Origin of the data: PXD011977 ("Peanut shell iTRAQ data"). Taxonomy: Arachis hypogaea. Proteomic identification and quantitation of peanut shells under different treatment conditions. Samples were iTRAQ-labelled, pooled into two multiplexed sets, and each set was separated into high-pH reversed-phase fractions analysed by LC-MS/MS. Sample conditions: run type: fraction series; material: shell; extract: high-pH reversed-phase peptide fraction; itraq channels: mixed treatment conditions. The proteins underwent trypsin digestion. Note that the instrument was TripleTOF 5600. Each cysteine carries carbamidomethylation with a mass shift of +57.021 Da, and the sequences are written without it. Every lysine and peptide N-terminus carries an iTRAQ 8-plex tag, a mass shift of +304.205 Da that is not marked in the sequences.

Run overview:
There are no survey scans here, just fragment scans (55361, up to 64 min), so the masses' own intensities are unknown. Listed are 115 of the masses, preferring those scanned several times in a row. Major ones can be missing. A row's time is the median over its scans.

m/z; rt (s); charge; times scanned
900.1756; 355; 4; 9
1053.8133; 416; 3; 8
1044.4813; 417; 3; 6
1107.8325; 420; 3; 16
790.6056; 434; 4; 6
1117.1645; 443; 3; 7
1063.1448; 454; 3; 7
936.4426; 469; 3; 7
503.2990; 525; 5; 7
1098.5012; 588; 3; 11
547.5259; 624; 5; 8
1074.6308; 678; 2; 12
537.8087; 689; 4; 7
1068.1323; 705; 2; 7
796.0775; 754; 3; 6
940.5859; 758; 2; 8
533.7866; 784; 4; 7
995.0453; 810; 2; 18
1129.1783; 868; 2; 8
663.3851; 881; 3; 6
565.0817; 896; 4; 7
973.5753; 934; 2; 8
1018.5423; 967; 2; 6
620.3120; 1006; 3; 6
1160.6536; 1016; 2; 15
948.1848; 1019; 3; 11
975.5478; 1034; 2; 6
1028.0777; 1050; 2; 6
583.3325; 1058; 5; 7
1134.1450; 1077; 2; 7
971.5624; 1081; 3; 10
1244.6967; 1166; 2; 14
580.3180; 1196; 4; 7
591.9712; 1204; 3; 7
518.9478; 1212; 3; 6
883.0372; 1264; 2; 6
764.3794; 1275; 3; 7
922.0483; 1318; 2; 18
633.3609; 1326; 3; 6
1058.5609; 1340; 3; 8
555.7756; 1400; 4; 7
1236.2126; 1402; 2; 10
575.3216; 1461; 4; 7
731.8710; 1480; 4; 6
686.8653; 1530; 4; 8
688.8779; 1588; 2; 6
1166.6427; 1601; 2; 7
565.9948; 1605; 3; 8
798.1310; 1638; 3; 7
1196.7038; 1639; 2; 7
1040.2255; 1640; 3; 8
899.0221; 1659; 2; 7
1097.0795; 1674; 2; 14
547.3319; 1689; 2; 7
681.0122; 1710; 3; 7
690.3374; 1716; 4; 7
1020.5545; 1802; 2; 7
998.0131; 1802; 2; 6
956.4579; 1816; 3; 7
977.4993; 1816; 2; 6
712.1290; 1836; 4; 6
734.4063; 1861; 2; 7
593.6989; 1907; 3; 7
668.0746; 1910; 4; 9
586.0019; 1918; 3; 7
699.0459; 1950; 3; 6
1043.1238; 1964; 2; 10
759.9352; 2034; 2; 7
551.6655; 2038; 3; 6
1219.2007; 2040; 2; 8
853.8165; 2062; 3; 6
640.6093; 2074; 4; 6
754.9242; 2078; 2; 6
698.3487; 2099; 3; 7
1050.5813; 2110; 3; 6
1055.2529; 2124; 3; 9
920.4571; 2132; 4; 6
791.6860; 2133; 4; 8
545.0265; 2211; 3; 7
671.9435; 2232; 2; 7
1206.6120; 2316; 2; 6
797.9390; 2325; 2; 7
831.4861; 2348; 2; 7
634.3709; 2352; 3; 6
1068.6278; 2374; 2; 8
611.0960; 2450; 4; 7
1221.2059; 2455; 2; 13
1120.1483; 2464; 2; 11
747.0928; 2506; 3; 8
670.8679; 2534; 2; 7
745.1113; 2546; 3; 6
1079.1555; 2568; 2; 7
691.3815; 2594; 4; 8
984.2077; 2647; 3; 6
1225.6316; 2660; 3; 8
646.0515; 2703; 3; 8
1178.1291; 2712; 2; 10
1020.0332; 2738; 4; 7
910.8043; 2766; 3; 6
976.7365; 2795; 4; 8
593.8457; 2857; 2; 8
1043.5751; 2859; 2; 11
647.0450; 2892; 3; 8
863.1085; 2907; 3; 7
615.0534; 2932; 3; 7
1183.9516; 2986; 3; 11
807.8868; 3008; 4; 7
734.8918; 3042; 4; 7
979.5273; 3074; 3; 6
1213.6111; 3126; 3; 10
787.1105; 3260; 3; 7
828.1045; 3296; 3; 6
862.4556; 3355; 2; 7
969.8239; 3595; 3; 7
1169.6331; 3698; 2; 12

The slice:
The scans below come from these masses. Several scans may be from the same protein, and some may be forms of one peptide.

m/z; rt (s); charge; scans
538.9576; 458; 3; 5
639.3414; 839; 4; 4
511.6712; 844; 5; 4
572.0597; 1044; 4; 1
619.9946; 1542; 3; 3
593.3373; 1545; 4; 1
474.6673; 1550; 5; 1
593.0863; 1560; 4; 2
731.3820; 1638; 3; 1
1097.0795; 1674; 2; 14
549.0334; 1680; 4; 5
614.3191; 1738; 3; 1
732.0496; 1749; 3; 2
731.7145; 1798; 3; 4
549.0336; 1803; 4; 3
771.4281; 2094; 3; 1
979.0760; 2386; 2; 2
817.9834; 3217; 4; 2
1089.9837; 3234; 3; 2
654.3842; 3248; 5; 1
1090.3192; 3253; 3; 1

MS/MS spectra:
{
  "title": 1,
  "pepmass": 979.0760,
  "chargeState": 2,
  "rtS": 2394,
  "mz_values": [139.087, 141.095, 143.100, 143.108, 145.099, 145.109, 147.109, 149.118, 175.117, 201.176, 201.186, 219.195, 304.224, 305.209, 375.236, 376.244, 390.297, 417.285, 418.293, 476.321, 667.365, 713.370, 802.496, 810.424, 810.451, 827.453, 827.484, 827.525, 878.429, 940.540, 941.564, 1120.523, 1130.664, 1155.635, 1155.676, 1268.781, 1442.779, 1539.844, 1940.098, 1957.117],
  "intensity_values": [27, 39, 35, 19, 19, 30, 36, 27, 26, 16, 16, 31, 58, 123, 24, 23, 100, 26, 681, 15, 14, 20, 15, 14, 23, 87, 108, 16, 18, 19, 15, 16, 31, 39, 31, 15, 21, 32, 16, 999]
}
Peak labels: 175.117 is y1+; 375.236 is y3+; 827.484 is y7+; 940.540 is y8+; 1155.635 is y10+; 1442.779 is y13+; 1539.844 is y14+; 418.293 is b1+; 802.496 is b5+; 1130.664 is b8+; 810.451 is y7-NH3+; 713.370 is y13-NH3++; 390.297 is a1+; 1957.117 is precursor+; 305.209 is cleaved tag
What it could be:
#1 IPSSLSQIPNLQSLR, confident

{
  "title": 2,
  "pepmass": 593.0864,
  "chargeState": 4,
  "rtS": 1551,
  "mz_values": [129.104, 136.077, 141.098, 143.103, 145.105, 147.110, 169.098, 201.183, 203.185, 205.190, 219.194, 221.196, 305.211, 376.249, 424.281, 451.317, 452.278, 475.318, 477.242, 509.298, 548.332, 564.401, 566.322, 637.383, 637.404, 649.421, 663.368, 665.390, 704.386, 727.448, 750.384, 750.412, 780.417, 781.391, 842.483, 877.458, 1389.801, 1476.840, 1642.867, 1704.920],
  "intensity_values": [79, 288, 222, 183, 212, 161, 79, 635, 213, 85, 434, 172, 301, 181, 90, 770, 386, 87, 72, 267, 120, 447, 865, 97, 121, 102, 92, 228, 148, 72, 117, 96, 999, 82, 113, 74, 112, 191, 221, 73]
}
Peak labels: 451.317 is y1+; 564.401 is y2+; 727.448 is y3+; 842.483 is y4+; 1389.801 is y6+; 1476.840 is y7+; 1704.920 is y9+; 452.278 is b1+; 509.298 is b2+; 566.322 is b3+; 665.390 is b4+; 780.417 is b5+; 1642.867 is b10+; 424.281 is a1+; 548.332 is internal DK; 750.384 is internal SDKD; 136.077 is Y immonium; 305.211 is cleaved tag
What it could be:
#1 FGGVDLSDKDYLK, confident

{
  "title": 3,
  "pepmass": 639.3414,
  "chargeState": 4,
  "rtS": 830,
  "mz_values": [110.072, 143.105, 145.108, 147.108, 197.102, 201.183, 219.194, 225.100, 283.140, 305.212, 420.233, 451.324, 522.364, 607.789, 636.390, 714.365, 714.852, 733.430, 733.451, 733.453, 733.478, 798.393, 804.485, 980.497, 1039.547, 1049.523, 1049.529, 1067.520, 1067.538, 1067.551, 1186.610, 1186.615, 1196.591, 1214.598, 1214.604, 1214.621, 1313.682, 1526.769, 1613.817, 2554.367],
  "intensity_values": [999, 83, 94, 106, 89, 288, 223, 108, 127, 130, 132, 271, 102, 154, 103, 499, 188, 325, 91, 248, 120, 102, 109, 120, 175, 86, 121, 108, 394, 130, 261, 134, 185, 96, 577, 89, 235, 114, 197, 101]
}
Peak labels: 451.324 is y1+; 522.364 is y2+; 636.390 is y3+; 733.451 is y4+; 804.485 is y5+; 420.233 is b1+; 980.497 is b6+; 1067.538 is b7+; 1214.604 is b8+; 1313.682 is b9+; 714.365 is b10++; 1526.769 is b11+; 1613.817 is b12+; 1049.529 is b7-H2O+; 1196.591 is b8-H2O+; 1039.547 is a7+; 1186.610 is a8+; 2554.367 is precursor+; 197.102 is internal SH-CO; 225.100 is internal SH; 283.140 is internal APN; 110.072 is H immonium; 305.212 is cleaved tag
What it could be:
#1 DREFAGSFVNVSHAPNAK, confident

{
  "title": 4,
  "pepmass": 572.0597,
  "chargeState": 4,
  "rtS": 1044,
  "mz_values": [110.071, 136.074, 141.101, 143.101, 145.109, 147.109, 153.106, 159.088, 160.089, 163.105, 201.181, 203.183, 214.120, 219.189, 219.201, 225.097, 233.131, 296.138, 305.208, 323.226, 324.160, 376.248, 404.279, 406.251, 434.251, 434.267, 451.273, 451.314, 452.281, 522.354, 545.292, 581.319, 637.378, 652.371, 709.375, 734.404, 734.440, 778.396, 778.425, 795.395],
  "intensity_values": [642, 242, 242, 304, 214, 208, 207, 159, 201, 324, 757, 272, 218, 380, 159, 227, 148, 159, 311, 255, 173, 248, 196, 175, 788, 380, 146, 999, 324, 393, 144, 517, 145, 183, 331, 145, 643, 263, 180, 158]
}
Peak labels: 451.314 is y1+; 522.354 is y2+; 637.378 is y3+; 734.440 is y4+; 434.251 is b1+; 581.319 is b2+; 652.371 is b3+; 709.375 is b4+; 778.396 is b5-H2O+; 406.251 is a1+; 225.097 is internal SH; 110.071 is H immonium
What it could be:
#1 EFAGSFVNVSHAPN[+0.9840]AK via the M+1 peak, likely
#2 EFAGSFVN[+0.9840]VSHAPN[+0.9840]AK, unlikely

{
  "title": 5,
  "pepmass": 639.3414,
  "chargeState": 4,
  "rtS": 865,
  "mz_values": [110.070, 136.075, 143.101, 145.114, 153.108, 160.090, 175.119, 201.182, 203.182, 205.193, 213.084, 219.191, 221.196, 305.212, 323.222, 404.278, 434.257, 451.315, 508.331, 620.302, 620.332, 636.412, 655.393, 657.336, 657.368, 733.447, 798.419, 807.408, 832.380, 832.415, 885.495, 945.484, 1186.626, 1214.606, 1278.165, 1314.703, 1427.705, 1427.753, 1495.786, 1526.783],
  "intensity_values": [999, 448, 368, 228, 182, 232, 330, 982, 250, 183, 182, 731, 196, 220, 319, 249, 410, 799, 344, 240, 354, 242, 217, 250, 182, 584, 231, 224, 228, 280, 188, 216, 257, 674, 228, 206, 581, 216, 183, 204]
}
The same precursor as scan 3. Shared peaks include that scan's b8+, b11+, y1+ and y4+.
Peak labels: 451.315 is y1+; 733.447 is y4+; 1214.606 is b8+; 657.336 is b9++; 1427.705 is b10+; 1526.783 is b11+; 807.408 is b12++; 110.070 is H immonium; 305.212 is cleaved tag
What it could be:
#1 DREFAGSFVNVSHAPNAK, probable

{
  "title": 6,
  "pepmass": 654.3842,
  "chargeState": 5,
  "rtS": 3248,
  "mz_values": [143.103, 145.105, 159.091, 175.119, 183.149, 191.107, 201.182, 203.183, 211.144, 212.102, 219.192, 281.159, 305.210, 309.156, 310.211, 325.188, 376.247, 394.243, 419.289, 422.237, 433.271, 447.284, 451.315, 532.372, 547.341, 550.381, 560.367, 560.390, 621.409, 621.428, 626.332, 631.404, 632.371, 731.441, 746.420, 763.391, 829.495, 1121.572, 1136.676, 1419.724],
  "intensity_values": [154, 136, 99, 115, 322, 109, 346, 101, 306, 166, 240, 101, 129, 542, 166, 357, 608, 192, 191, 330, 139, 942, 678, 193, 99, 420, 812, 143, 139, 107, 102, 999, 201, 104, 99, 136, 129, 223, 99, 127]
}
Peak labels: 451.315 is y1+; 550.381 is y2+; 376.247 is b1+; 447.284 is b2+; 560.367 is b3+; 631.404 is b4+; 829.495 is b6+; 419.289 is a2+; 532.372 is a3+; 183.149 is internal PL-CO; 211.144 is internal PL; 212.102 is internal PN; 309.156 is internal PPN; 310.211 is internal PLV; 422.237 is internal PPNL; 632.371 is internal PPNLPL; 305.210 is cleaved tag
What it could be:
#1 AALAPTPLN[+0.9840]PPNLPLVLNSITSFAVK, unlikely
#2 AALAPTPLNPPNLPLVLNSITSFAVK via the M+1 peak, unlikely
#3 AALAPTPLNPPN[+0.9840]LPLVLNSITSFAVK, unlikely
#4 AALAPTPLNPPNLPLVLN[+0.9840]SITSFAVK, unlikely

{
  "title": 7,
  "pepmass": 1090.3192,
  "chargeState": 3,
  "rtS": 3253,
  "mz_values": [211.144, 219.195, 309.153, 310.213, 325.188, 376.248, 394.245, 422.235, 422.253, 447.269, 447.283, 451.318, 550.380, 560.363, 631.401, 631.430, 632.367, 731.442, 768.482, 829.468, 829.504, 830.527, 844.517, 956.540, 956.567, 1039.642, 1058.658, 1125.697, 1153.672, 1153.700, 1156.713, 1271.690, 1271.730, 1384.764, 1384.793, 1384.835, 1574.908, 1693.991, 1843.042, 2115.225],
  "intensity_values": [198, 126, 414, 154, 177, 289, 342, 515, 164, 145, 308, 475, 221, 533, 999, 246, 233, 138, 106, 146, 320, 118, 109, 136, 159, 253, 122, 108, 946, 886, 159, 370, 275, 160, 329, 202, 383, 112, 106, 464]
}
Peak labels: 451.318 is y1+; 550.380 is y2+; 768.482 is y4+; 956.567 is y6+; 1271.690 is y9+; 1384.793 is y10+; 1693.991 is y13+; 2115.225 is y17+; 376.248 is b1+; 447.283 is b2+; 560.363 is b3+; 631.401 is b4+; 829.504 is b6+; 1039.642 is b8+; 1153.700 is b9+; 1574.908 is b13+; 211.144 is internal PL; 309.153 is internal NPP; 310.213 is internal PLV; 325.188 is internal PLN; 422.235 is internal PLNP
What it could be:
#1 AALAPTPLNPPNLPLVLN[+0.9840]SITSFAVK via the M+1 peak, probable

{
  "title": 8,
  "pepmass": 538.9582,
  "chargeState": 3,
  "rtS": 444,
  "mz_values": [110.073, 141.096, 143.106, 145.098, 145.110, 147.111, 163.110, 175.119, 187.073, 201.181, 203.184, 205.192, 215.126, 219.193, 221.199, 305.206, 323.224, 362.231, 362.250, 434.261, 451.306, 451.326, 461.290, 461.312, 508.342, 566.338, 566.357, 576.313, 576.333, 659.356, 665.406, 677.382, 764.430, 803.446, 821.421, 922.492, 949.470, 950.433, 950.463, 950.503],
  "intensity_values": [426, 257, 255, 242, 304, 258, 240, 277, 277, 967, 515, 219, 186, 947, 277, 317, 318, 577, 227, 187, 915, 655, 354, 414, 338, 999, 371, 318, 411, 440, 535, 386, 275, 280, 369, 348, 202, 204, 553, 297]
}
Peak labels: 566.338 is y2+; 665.406 is y3+; 362.231 is b1+; 461.290 is b2+; 576.333 is b3+; 821.421 is b6+; 950.463 is b7+; 659.356 is b4-H2O+
What it could be:
#1 GVDTSGEVDK, confident

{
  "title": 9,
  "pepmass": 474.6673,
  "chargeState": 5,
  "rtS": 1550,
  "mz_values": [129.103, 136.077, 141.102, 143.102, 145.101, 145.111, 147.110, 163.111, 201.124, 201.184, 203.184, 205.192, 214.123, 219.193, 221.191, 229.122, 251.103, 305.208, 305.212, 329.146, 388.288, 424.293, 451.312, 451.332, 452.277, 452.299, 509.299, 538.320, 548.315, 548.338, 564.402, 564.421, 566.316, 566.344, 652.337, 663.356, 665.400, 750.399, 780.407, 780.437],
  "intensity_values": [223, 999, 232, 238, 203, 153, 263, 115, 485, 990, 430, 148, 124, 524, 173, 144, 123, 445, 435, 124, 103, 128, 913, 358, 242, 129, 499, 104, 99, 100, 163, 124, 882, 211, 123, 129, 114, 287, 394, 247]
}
Same neutral mass as scan 2, in a different charge state and at about the same time. The peaks in common include that scan's b1+, b2+, b3+, b4+, b5+, y1+ and y2+.
Peak labels: 451.312 is y1+; 564.402 is y2+; 452.277 is b1+; 509.299 is b2+; 566.316 is b3+; 665.400 is b4+; 780.407 is b5+; 548.315 is b3-H2O+; 424.293 is a1+; 538.320 is a3+; 663.356 is internal DKD; 136.077 is Y immonium; 305.212 is cleaved tag
What it could be:
#1 FGGVDLSDKDYLK, confident

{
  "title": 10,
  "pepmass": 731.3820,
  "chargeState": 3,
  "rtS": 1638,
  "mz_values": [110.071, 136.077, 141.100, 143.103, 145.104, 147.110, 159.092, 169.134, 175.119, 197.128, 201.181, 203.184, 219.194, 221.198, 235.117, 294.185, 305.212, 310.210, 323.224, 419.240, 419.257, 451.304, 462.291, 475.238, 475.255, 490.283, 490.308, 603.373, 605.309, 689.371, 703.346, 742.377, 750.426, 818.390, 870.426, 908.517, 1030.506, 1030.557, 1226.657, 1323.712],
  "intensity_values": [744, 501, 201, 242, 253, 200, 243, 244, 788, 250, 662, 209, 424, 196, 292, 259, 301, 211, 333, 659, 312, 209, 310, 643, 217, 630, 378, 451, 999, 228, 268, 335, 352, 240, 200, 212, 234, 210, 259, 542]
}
Peak labels: 175.119 is y1+; 475.238 is y3+; 703.346 is y5+; 818.390 is y6+; 1226.657 is y10+; 1323.712 is y11+; 419.257 is b1+; 490.283 is b2+; 605.309 is y10-NH3++; 462.291 is a2+; 169.134 is internal PV-CO; 197.128 is internal PV; 294.185 is internal PPV; 110.071 is H immonium; 159.092 is W immonium; 305.212 is cleaved tag
What it could be:
#1 NANHQPPVLVDLDWNR, confident

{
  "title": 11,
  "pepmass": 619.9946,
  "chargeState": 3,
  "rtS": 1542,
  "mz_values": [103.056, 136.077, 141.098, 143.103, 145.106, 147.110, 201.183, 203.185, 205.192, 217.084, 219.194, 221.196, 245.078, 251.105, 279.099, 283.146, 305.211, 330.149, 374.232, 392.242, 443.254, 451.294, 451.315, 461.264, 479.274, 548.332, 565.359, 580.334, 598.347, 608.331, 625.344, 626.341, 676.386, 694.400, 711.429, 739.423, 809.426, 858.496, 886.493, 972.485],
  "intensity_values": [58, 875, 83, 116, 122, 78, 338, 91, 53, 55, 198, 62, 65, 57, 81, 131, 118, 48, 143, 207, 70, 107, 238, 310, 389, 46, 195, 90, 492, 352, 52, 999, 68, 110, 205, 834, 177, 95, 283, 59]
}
Peak labels: 451.315 is y1+; 565.359 is y2+; 694.400 is y3+; 809.426 is y4+; 972.485 is y5+; 392.242 is b1+; 479.274 is b2+; 626.341 is b3+; 739.423 is b4+; 886.493 is b5+; 548.332 is y2-NH3+; 676.386 is y3-H2O+; 461.264 is b2-H2O+; 608.331 is b3-H2O+; 598.347 is a3+; 711.429 is a4+; 858.496 is a5+; 136.077 is Y immonium; 305.211 is cleaved tag
What it could be:
#1 SSFLFYDENK, confident

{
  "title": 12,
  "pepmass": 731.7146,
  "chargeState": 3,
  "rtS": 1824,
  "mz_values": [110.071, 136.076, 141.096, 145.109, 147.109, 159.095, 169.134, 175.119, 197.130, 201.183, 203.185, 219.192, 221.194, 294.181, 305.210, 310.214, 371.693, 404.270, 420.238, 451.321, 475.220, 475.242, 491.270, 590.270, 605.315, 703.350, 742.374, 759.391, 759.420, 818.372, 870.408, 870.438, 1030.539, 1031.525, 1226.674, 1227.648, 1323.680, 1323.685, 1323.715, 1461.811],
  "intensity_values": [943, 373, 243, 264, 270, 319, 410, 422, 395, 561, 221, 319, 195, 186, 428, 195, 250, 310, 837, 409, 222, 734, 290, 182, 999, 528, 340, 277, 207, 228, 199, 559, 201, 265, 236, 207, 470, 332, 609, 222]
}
Relative to scan 10, the neutral mass is about 1.00 Da heavier. The peaks in common include scan 10's y1+, y3+, y5+, y6+, y10+ and y11+. Moved by the same mass: scan 10's b2+ to 491.270.
Peak labels: 175.119 is y1+; 475.242 is y3+; 590.270 is y4+; 703.350 is y5+; 818.372 is y6+; 1030.539 is y8+; 1226.674 is y10+; 1323.715 is y11+; 420.238 is b1+; 491.270 is b2+; 605.315 is b3+; 742.374 is b4+; 371.693 is b4++; 870.438 is b5+; 169.134 is internal PV-CO; 197.130 is internal PV; 294.181 is internal PPV; 310.214 is internal PVL; 110.071 is H immonium; 305.210 is cleaved tag
What it could be:
#1 N[+0.9840]ANHQPPVLVDLDWNR, confident

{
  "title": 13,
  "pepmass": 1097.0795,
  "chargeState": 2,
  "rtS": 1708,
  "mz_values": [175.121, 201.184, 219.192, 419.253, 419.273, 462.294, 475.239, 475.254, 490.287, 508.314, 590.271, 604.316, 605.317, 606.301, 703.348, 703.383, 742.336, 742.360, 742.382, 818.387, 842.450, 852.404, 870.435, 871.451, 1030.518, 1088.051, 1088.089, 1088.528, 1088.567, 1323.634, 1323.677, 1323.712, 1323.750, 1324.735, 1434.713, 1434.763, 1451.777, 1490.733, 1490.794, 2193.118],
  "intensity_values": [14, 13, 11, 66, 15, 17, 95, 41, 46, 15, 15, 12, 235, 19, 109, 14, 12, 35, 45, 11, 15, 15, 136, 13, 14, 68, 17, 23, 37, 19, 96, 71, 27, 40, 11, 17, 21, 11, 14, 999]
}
The same neutral mass as scan 12, at another charge, but 2 min earlier. A modification may sit on another residue here, which would move the fragments between the two sites. Shared peaks include that scan's b5+, y1+, y3+, y4+, y5+, y6+, y8+ and y11+.
Peak labels: 175.121 is y1+; 475.239 is y3+; 590.271 is y4+; 703.348 is y5+; 818.387 is y6+; 1030.518 is y8+; 1323.712 is y11+; 1451.777 is y12+; 419.253 is b1+; 490.287 is b2+; 605.317 is b3+; 742.382 is b4+; 870.435 is b5+; 1490.794 is b11+; 1434.713 is y12-NH3+; 462.294 is a2+; 1088.051 is precursor-H2O++; 1088.567 is precursor-NH3++
What it could be:
#1 NAN[+0.9840]HQPPVLVDLDWNR, confident

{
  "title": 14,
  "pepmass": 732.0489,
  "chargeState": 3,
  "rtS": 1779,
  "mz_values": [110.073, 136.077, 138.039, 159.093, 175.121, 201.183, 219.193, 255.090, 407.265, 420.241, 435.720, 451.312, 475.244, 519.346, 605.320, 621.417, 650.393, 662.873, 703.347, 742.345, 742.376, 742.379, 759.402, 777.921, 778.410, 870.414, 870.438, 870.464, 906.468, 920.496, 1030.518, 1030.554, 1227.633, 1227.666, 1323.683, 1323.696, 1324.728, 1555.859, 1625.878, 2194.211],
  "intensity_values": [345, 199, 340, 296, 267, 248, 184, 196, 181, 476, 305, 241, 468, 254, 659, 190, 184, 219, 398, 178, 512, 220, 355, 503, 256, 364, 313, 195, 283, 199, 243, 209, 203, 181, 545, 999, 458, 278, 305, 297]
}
Peak labels: 175.121 is y1+; 475.244 is y3+; 703.347 is y5+; 1030.518 is y8+; 1323.696 is y11+; 420.241 is b1+; 605.320 is b3+; 742.379 is b4+; 870.438 is b5+; 435.720 is b5++; 407.265 is internal PPVL; 110.073 is H immonium; 159.093 is W immonium
What it could be:
#1 N[+0.9840]ANHQPPVLVDLDWNR via the M+1 peak, probable

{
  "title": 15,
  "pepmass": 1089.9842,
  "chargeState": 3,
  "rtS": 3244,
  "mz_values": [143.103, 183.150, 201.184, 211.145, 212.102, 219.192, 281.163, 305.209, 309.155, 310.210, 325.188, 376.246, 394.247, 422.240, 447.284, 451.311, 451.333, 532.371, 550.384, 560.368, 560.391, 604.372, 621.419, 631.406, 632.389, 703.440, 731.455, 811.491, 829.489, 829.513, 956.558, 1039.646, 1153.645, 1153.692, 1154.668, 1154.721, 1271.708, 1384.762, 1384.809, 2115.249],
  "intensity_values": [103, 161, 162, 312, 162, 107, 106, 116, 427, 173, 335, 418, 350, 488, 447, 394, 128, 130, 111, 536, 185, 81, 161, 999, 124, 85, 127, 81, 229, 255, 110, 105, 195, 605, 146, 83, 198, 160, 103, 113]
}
Peak labels: 451.311 is y1+; 550.384 is y2+; 621.419 is y3+; 956.558 is y6+; 1271.708 is y9+; 1384.809 is y10+; 2115.249 is y17+; 376.246 is b1+; 447.284 is b2+; 560.368 is b3+; 631.406 is b4+; 829.513 is b6+; 1039.646 is b8+; 1153.692 is b9+; 811.491 is b6-H2O+; 532.371 is a3+; 183.150 is internal PL-CO; 211.145 is internal PL; 212.102 is internal NP; 309.155 is internal NPP; 310.210 is internal PLV; 325.188 is internal PLN; 422.240 is internal PLNP; 305.209 is cleaved tag
What it could be:
#1 AALAPTPLNPPNLPLVLN[+0.9840]SITSFAVK, probable

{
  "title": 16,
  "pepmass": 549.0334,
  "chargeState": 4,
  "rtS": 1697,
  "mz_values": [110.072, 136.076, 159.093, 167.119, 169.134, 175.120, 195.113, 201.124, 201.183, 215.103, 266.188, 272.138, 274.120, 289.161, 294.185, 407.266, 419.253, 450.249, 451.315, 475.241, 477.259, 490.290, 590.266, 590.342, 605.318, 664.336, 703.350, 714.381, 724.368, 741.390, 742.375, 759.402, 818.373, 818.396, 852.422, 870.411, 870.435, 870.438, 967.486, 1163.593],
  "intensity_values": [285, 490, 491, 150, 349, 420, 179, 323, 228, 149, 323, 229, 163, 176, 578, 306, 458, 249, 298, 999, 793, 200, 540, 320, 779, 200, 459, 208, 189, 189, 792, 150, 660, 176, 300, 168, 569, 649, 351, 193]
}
Same neutral mass as scan 12, in a different charge state, but 2 min earlier. A modification may sit on another residue here, which would move the fragments between the two sites. The peaks in common include scan 12's b3+, b4+, b5+, y1+, y3+, y4+, y5+ and y6+.
Peak labels: 175.120 is y1+; 289.161 is y2+; 475.241 is y3+; 590.266 is y4+; 703.350 is y5+; 818.373 is y6+; 852.422 is y14++; 419.253 is b1+; 490.290 is b2+; 605.318 is b3+; 742.375 is b4+; 870.438 is b5+; 967.486 is b6+; 1163.593 is b8+; 272.138 is y2-NH3+; 724.368 is b4-H2O+; 714.381 is a4+; 167.119 is internal PP-CO; 195.113 is internal PP; 215.103 is internal VD; 407.266 is internal PPVL; 110.072 is H immonium; 159.093 is W immonium
What it could be:
#1 NAN[+0.9840]HQPPVLVDLDWNR, confident

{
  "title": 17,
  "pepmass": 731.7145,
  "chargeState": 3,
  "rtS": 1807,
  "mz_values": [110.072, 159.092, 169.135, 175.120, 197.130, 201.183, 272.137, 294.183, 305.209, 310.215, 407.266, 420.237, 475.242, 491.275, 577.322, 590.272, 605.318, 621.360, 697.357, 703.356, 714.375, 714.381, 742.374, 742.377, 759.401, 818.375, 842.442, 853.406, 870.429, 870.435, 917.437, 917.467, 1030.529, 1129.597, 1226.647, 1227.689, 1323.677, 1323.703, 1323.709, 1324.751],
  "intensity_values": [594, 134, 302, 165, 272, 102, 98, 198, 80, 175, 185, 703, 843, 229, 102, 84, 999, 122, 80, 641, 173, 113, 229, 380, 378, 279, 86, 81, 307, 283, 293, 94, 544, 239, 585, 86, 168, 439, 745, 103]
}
The same precursor as scan 12 and at about the same time. The peaks in common include that scan's y1+, y3+, y4+, y5+, y6+, y8+, y10+ and y11+.
Peak labels: 175.120 is y1+; 475.242 is y3+; 590.272 is y4+; 703.356 is y5+; 818.375 is y6+; 917.437 is y7+; 1030.529 is y8+; 1129.597 is y9+; 1226.647 is y10+; 1323.703 is y11+; 420.237 is b1+; 491.275 is b2+; 605.318 is b3+; 742.377 is b4+; 870.435 is b5+; 272.137 is y2-NH3+; 853.406 is b5-NH3+; 577.322 is a3+; 714.381 is a4+; 842.442 is a5+; 169.135 is internal PV-CO; 197.130 is internal PV; 407.266 is internal PPVL; 621.360 is internal PPVLVD; 110.072 is H immonium; 159.092 is W immonium; 305.209 is cleaved tag
What it could be:
#1 N[+0.9840]ANHQPPVLVDLDWNR, confident

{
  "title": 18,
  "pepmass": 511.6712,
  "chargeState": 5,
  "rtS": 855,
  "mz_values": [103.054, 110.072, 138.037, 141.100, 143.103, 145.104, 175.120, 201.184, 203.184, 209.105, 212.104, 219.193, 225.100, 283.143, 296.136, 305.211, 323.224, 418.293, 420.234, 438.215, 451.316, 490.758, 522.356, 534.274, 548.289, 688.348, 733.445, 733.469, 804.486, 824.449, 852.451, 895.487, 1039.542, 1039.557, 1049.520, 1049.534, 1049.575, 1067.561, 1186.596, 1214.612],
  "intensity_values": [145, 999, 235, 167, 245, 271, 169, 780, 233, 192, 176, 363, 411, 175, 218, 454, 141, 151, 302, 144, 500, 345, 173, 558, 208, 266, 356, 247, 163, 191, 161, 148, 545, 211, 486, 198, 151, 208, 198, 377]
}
Same neutral mass as scan 3, at another charge and at about the same time. Recurring here: that scan's b1+, b8+, y1+, y2+, y4+ and y5+.
Peak labels: 451.316 is y1+; 522.356 is y2+; 733.445 is y4+; 804.486 is y5+; 420.234 is b1+; 852.451 is b4+; 490.758 is b6++; 534.274 is b7++; 1214.612 is b8+; 688.348 is b3-NH3+; 1049.534 is b7-H2O+; 296.136 is internal SHA; 110.072 is H immonium; 305.211 is cleaved tag
What it could be:
#1 DREFAGSFVNVSHAPNAK, confident

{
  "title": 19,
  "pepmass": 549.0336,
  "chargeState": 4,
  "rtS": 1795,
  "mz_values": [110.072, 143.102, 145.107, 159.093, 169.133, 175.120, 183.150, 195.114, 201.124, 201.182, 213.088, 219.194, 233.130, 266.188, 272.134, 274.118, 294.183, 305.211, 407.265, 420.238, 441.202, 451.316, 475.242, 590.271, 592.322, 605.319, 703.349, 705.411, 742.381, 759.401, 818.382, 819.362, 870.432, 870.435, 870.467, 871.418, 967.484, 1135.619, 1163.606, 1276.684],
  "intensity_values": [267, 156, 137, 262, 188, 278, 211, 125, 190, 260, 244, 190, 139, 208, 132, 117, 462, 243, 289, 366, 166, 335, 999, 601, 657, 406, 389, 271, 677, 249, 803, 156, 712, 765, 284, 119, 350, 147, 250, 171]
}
The same precursor as scan 16, but 2 min later. A modification may sit on another residue here, which would move the fragments between the two sites. Recurring here: that scan's b5+, b6+, b8+, y1+, y3+, y4+, y5+ and y6+.
Peak labels: 175.120 is y1+; 475.242 is y3+; 590.271 is y4+; 703.349 is y5+; 818.382 is y6+; 420.238 is b1+; 605.319 is b3+; 742.381 is b4+; 870.435 is b5+; 967.484 is b6+; 1163.606 is b8+; 1276.684 is b9+; 272.134 is y2-NH3+; 1135.619 is a8+; 195.114 is internal PP; 294.183 is internal PPV; 407.265 is internal PPVL; 110.072 is H immonium; 159.093 is W immonium; 305.211 is cleaved tag
What it could be:
#1 N[+0.9840]ANHQPPVLVDLDWNR, confident

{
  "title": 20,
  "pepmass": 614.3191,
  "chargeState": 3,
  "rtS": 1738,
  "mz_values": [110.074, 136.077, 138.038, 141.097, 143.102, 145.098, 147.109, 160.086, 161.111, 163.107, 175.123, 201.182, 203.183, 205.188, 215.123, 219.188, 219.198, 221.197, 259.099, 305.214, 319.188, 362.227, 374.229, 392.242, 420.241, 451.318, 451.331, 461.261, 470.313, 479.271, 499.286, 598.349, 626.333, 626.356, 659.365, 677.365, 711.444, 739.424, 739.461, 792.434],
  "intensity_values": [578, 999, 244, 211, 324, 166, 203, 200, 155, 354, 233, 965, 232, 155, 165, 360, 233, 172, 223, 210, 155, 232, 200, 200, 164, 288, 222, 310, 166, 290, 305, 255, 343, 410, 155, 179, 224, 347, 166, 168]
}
Relative to scan 11, this peptide measures about 17.03 Da lighter. Shared peaks include that scan's b1+, b2+, b3+, b4+ and y1+. Shifted by that mass: that scan's y3+ to 677.365.
Peak labels: 451.318 is y1+; 677.365 is y3+; 392.242 is b1+; 479.271 is b2+; 626.356 is b3+; 739.424 is b4+; 659.365 is y3-H2O+; 461.261 is b2-H2O+; 598.349 is a3+; 136.077 is Y immonium
What it could be:
#1 SSFLFYDEN[-17.0265]K, possible

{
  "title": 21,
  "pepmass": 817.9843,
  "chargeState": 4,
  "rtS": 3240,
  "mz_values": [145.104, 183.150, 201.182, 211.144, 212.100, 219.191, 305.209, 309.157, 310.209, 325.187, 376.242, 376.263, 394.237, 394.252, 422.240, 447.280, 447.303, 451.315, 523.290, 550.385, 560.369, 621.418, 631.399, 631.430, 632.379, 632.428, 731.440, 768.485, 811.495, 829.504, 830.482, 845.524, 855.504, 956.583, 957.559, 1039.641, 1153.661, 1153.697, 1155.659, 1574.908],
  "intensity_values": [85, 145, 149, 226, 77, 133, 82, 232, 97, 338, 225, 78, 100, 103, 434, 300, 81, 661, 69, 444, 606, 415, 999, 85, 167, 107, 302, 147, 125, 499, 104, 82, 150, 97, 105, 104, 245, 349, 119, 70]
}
Peak labels: 451.315 is y1+; 550.385 is y2+; 621.418 is y3+; 768.485 is y4+; 855.504 is y5+; 376.242 is b1+; 447.280 is b2+; 560.369 is b3+; 631.399 is b4+; 829.504 is b6+; 1039.641 is b8+; 1153.697 is b9+; 1574.908 is b13+; 811.495 is b6-H2O+; 183.150 is internal PL-CO; 211.144 is internal PL; 212.100 is internal NP; 310.209 is internal PLV; 325.187 is internal PLN; 422.240 is internal PLNP; 305.209 is cleaved tag
What it could be:
#1 AALAPTPLNPPNLPLVLN[+0.9840]SITSFAVK via the M+1 peak, likely
#2 AALAPTPLNPPN[+0.9840]LPLVLNSITSFAVK via the M+1 peak, unlikely

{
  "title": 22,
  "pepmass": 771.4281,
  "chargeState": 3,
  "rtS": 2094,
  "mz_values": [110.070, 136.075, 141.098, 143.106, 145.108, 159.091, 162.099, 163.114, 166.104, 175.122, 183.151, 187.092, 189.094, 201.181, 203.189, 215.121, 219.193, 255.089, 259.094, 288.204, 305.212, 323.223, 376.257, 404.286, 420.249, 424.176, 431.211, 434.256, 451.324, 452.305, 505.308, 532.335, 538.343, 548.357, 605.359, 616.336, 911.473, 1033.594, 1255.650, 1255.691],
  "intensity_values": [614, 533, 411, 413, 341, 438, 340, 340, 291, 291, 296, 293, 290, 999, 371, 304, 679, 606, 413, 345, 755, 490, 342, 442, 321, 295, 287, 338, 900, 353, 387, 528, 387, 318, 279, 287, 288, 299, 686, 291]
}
Peak labels: 175.122 is y1+; 288.204 is y2+; 616.336 is y5+; 1255.650 is y11+; 404.286 is b1+; 532.335 is b2+; 431.211 is y3-NH3+
What it could be:
#1 VQVQQAVPILVGCPACLR, probable

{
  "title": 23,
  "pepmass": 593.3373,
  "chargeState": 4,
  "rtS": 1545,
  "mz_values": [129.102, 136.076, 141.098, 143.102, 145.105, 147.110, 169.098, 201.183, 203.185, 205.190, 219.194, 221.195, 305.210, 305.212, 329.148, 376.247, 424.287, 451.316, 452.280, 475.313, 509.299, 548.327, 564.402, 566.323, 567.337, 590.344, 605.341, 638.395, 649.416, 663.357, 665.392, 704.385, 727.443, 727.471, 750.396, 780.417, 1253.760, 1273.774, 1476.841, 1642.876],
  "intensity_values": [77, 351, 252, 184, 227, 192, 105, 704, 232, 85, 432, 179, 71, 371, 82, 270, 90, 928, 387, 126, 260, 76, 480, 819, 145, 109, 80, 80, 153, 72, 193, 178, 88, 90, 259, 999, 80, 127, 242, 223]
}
Peak labels: 451.316 is y1+; 564.402 is y2+; 727.471 is y3+; 1476.841 is y7+; 452.280 is b1+; 509.299 is b2+; 566.323 is b3+; 665.392 is b4+; 780.417 is b5+; 1642.876 is b10+; 424.287 is a1+; 663.357 is internal DKD; 750.396 is internal SDKD; 136.076 is Y immonium; 305.212 is cleaved tag
What it could be:
#1 FGGVDLSDKDYLK via the M+1 peak, confident

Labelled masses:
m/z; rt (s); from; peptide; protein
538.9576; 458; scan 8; GVDTSGEVDK; Tyrosinase copper-binding domain-containing protein (A0A445DRB1)
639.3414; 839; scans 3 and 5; DREFAGSFVNVSHAPNAK; Tyrosinase copper-binding domain-containing protein (A0A445DRB1)
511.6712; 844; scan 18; DREFAGSFVNVSHAPNAK; Tyrosinase copper-binding domain-containing protein (A0A445DRB1)
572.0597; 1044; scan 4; EFAGSFVNVSHAPN[+0.9840]AK via the M+1 peak (uncertain); Tyrosinase copper-binding domain-containing protein (A0A445DRB1)
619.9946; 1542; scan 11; SSFLFYDENK; Tyrosinase copper-binding domain-containing protein (A0A445DRB1)
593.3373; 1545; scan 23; FGGVDLSDKDYLK via the M+1 peak; Tyrosinase copper-binding domain-containing protein (A0A445DRB1)
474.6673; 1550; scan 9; FGGVDLSDKDYLK; Tyrosinase copper-binding domain-containing protein (A0A445DRB1)
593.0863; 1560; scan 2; FGGVDLSDKDYLK; Tyrosinase copper-binding domain-containing protein (A0A445DRB1)
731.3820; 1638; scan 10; NANHQPPVLVDLDWNR; Tyrosinase copper-binding domain-containing protein (A0A445DRB1)
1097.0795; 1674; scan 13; NAN[+0.9840]HQPPVLVDLDWNR; Tyrosinase copper-binding domain-containing protein (A0A445DRB1)
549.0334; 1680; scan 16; NAN[+0.9840]HQPPVLVDLDWNR; Tyrosinase copper-binding domain-containing protein (A0A445DRB1)
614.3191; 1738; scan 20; SSFLFYDEN[-17.0265]K (uncertain); Tyrosinase copper-binding domain-containing protein (A0A445DRB1), if the peptide is right
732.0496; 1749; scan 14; N[+0.9840]ANHQPPVLVDLDWNR via the M+1 peak; Tyrosinase copper-binding domain-containing protein (A0A445DRB1)
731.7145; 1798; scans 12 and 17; N[+0.9840]ANHQPPVLVDLDWNR; Tyrosinase copper-binding domain-containing protein (A0A445DRB1)
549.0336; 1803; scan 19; N[+0.9840]ANHQPPVLVDLDWNR; Tyrosinase copper-binding domain-containing protein (A0A445DRB1)
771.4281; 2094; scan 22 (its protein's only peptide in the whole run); VQVQQAVPILVGCPACLR; SSD domain-containing protein (A0A444YG35) (rests on one peptide)
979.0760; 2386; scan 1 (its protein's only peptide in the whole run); IPSSLSQIPNLQSLR; Leucine-rich repeat-containing N-terminal plant-type domain-containing protein (A0A444YHE1) (rests on one peptide)
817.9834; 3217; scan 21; AALAPTPLNPPNLPLVLN[+0.9840]SITSFAVK via the M+1 peak (uncertain); Tyrosinase copper-binding domain-containing protein (A0A445DRB1), if the peptide is right
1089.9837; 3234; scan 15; AALAPTPLNPPNLPLVLN[+0.9840]SITSFAVK; Tyrosinase copper-binding domain-containing protein (A0A445DRB1)
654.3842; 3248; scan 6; AALAPTPLN[+0.9840]PPNLPLVLNSITSFAVK (uncertain); Tyrosinase copper-binding domain-containing protein (A0A445DRB1)
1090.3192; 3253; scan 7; AALAPTPLNPPNLPLVLN[+0.9840]SITSFAVK via the M+1 peak; Tyrosinase copper-binding domain-containing protein (A0A445DRB1)

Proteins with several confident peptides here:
- Scans 2, 3, 4, 5, 6, 7, 8, 9, 10, 11, 12, 13, 14, 15, 16, 17, 18, 19 and 23: 7 peptides of Tyrosinase copper-binding domain-containing protein (Ahy_A03g011642, A0A445DRB1). These scans cover residues 254-269, 271-280, 368-390, 432-457 and 506-523 of its 577 residues. Scans 20 and 21 may belong here too.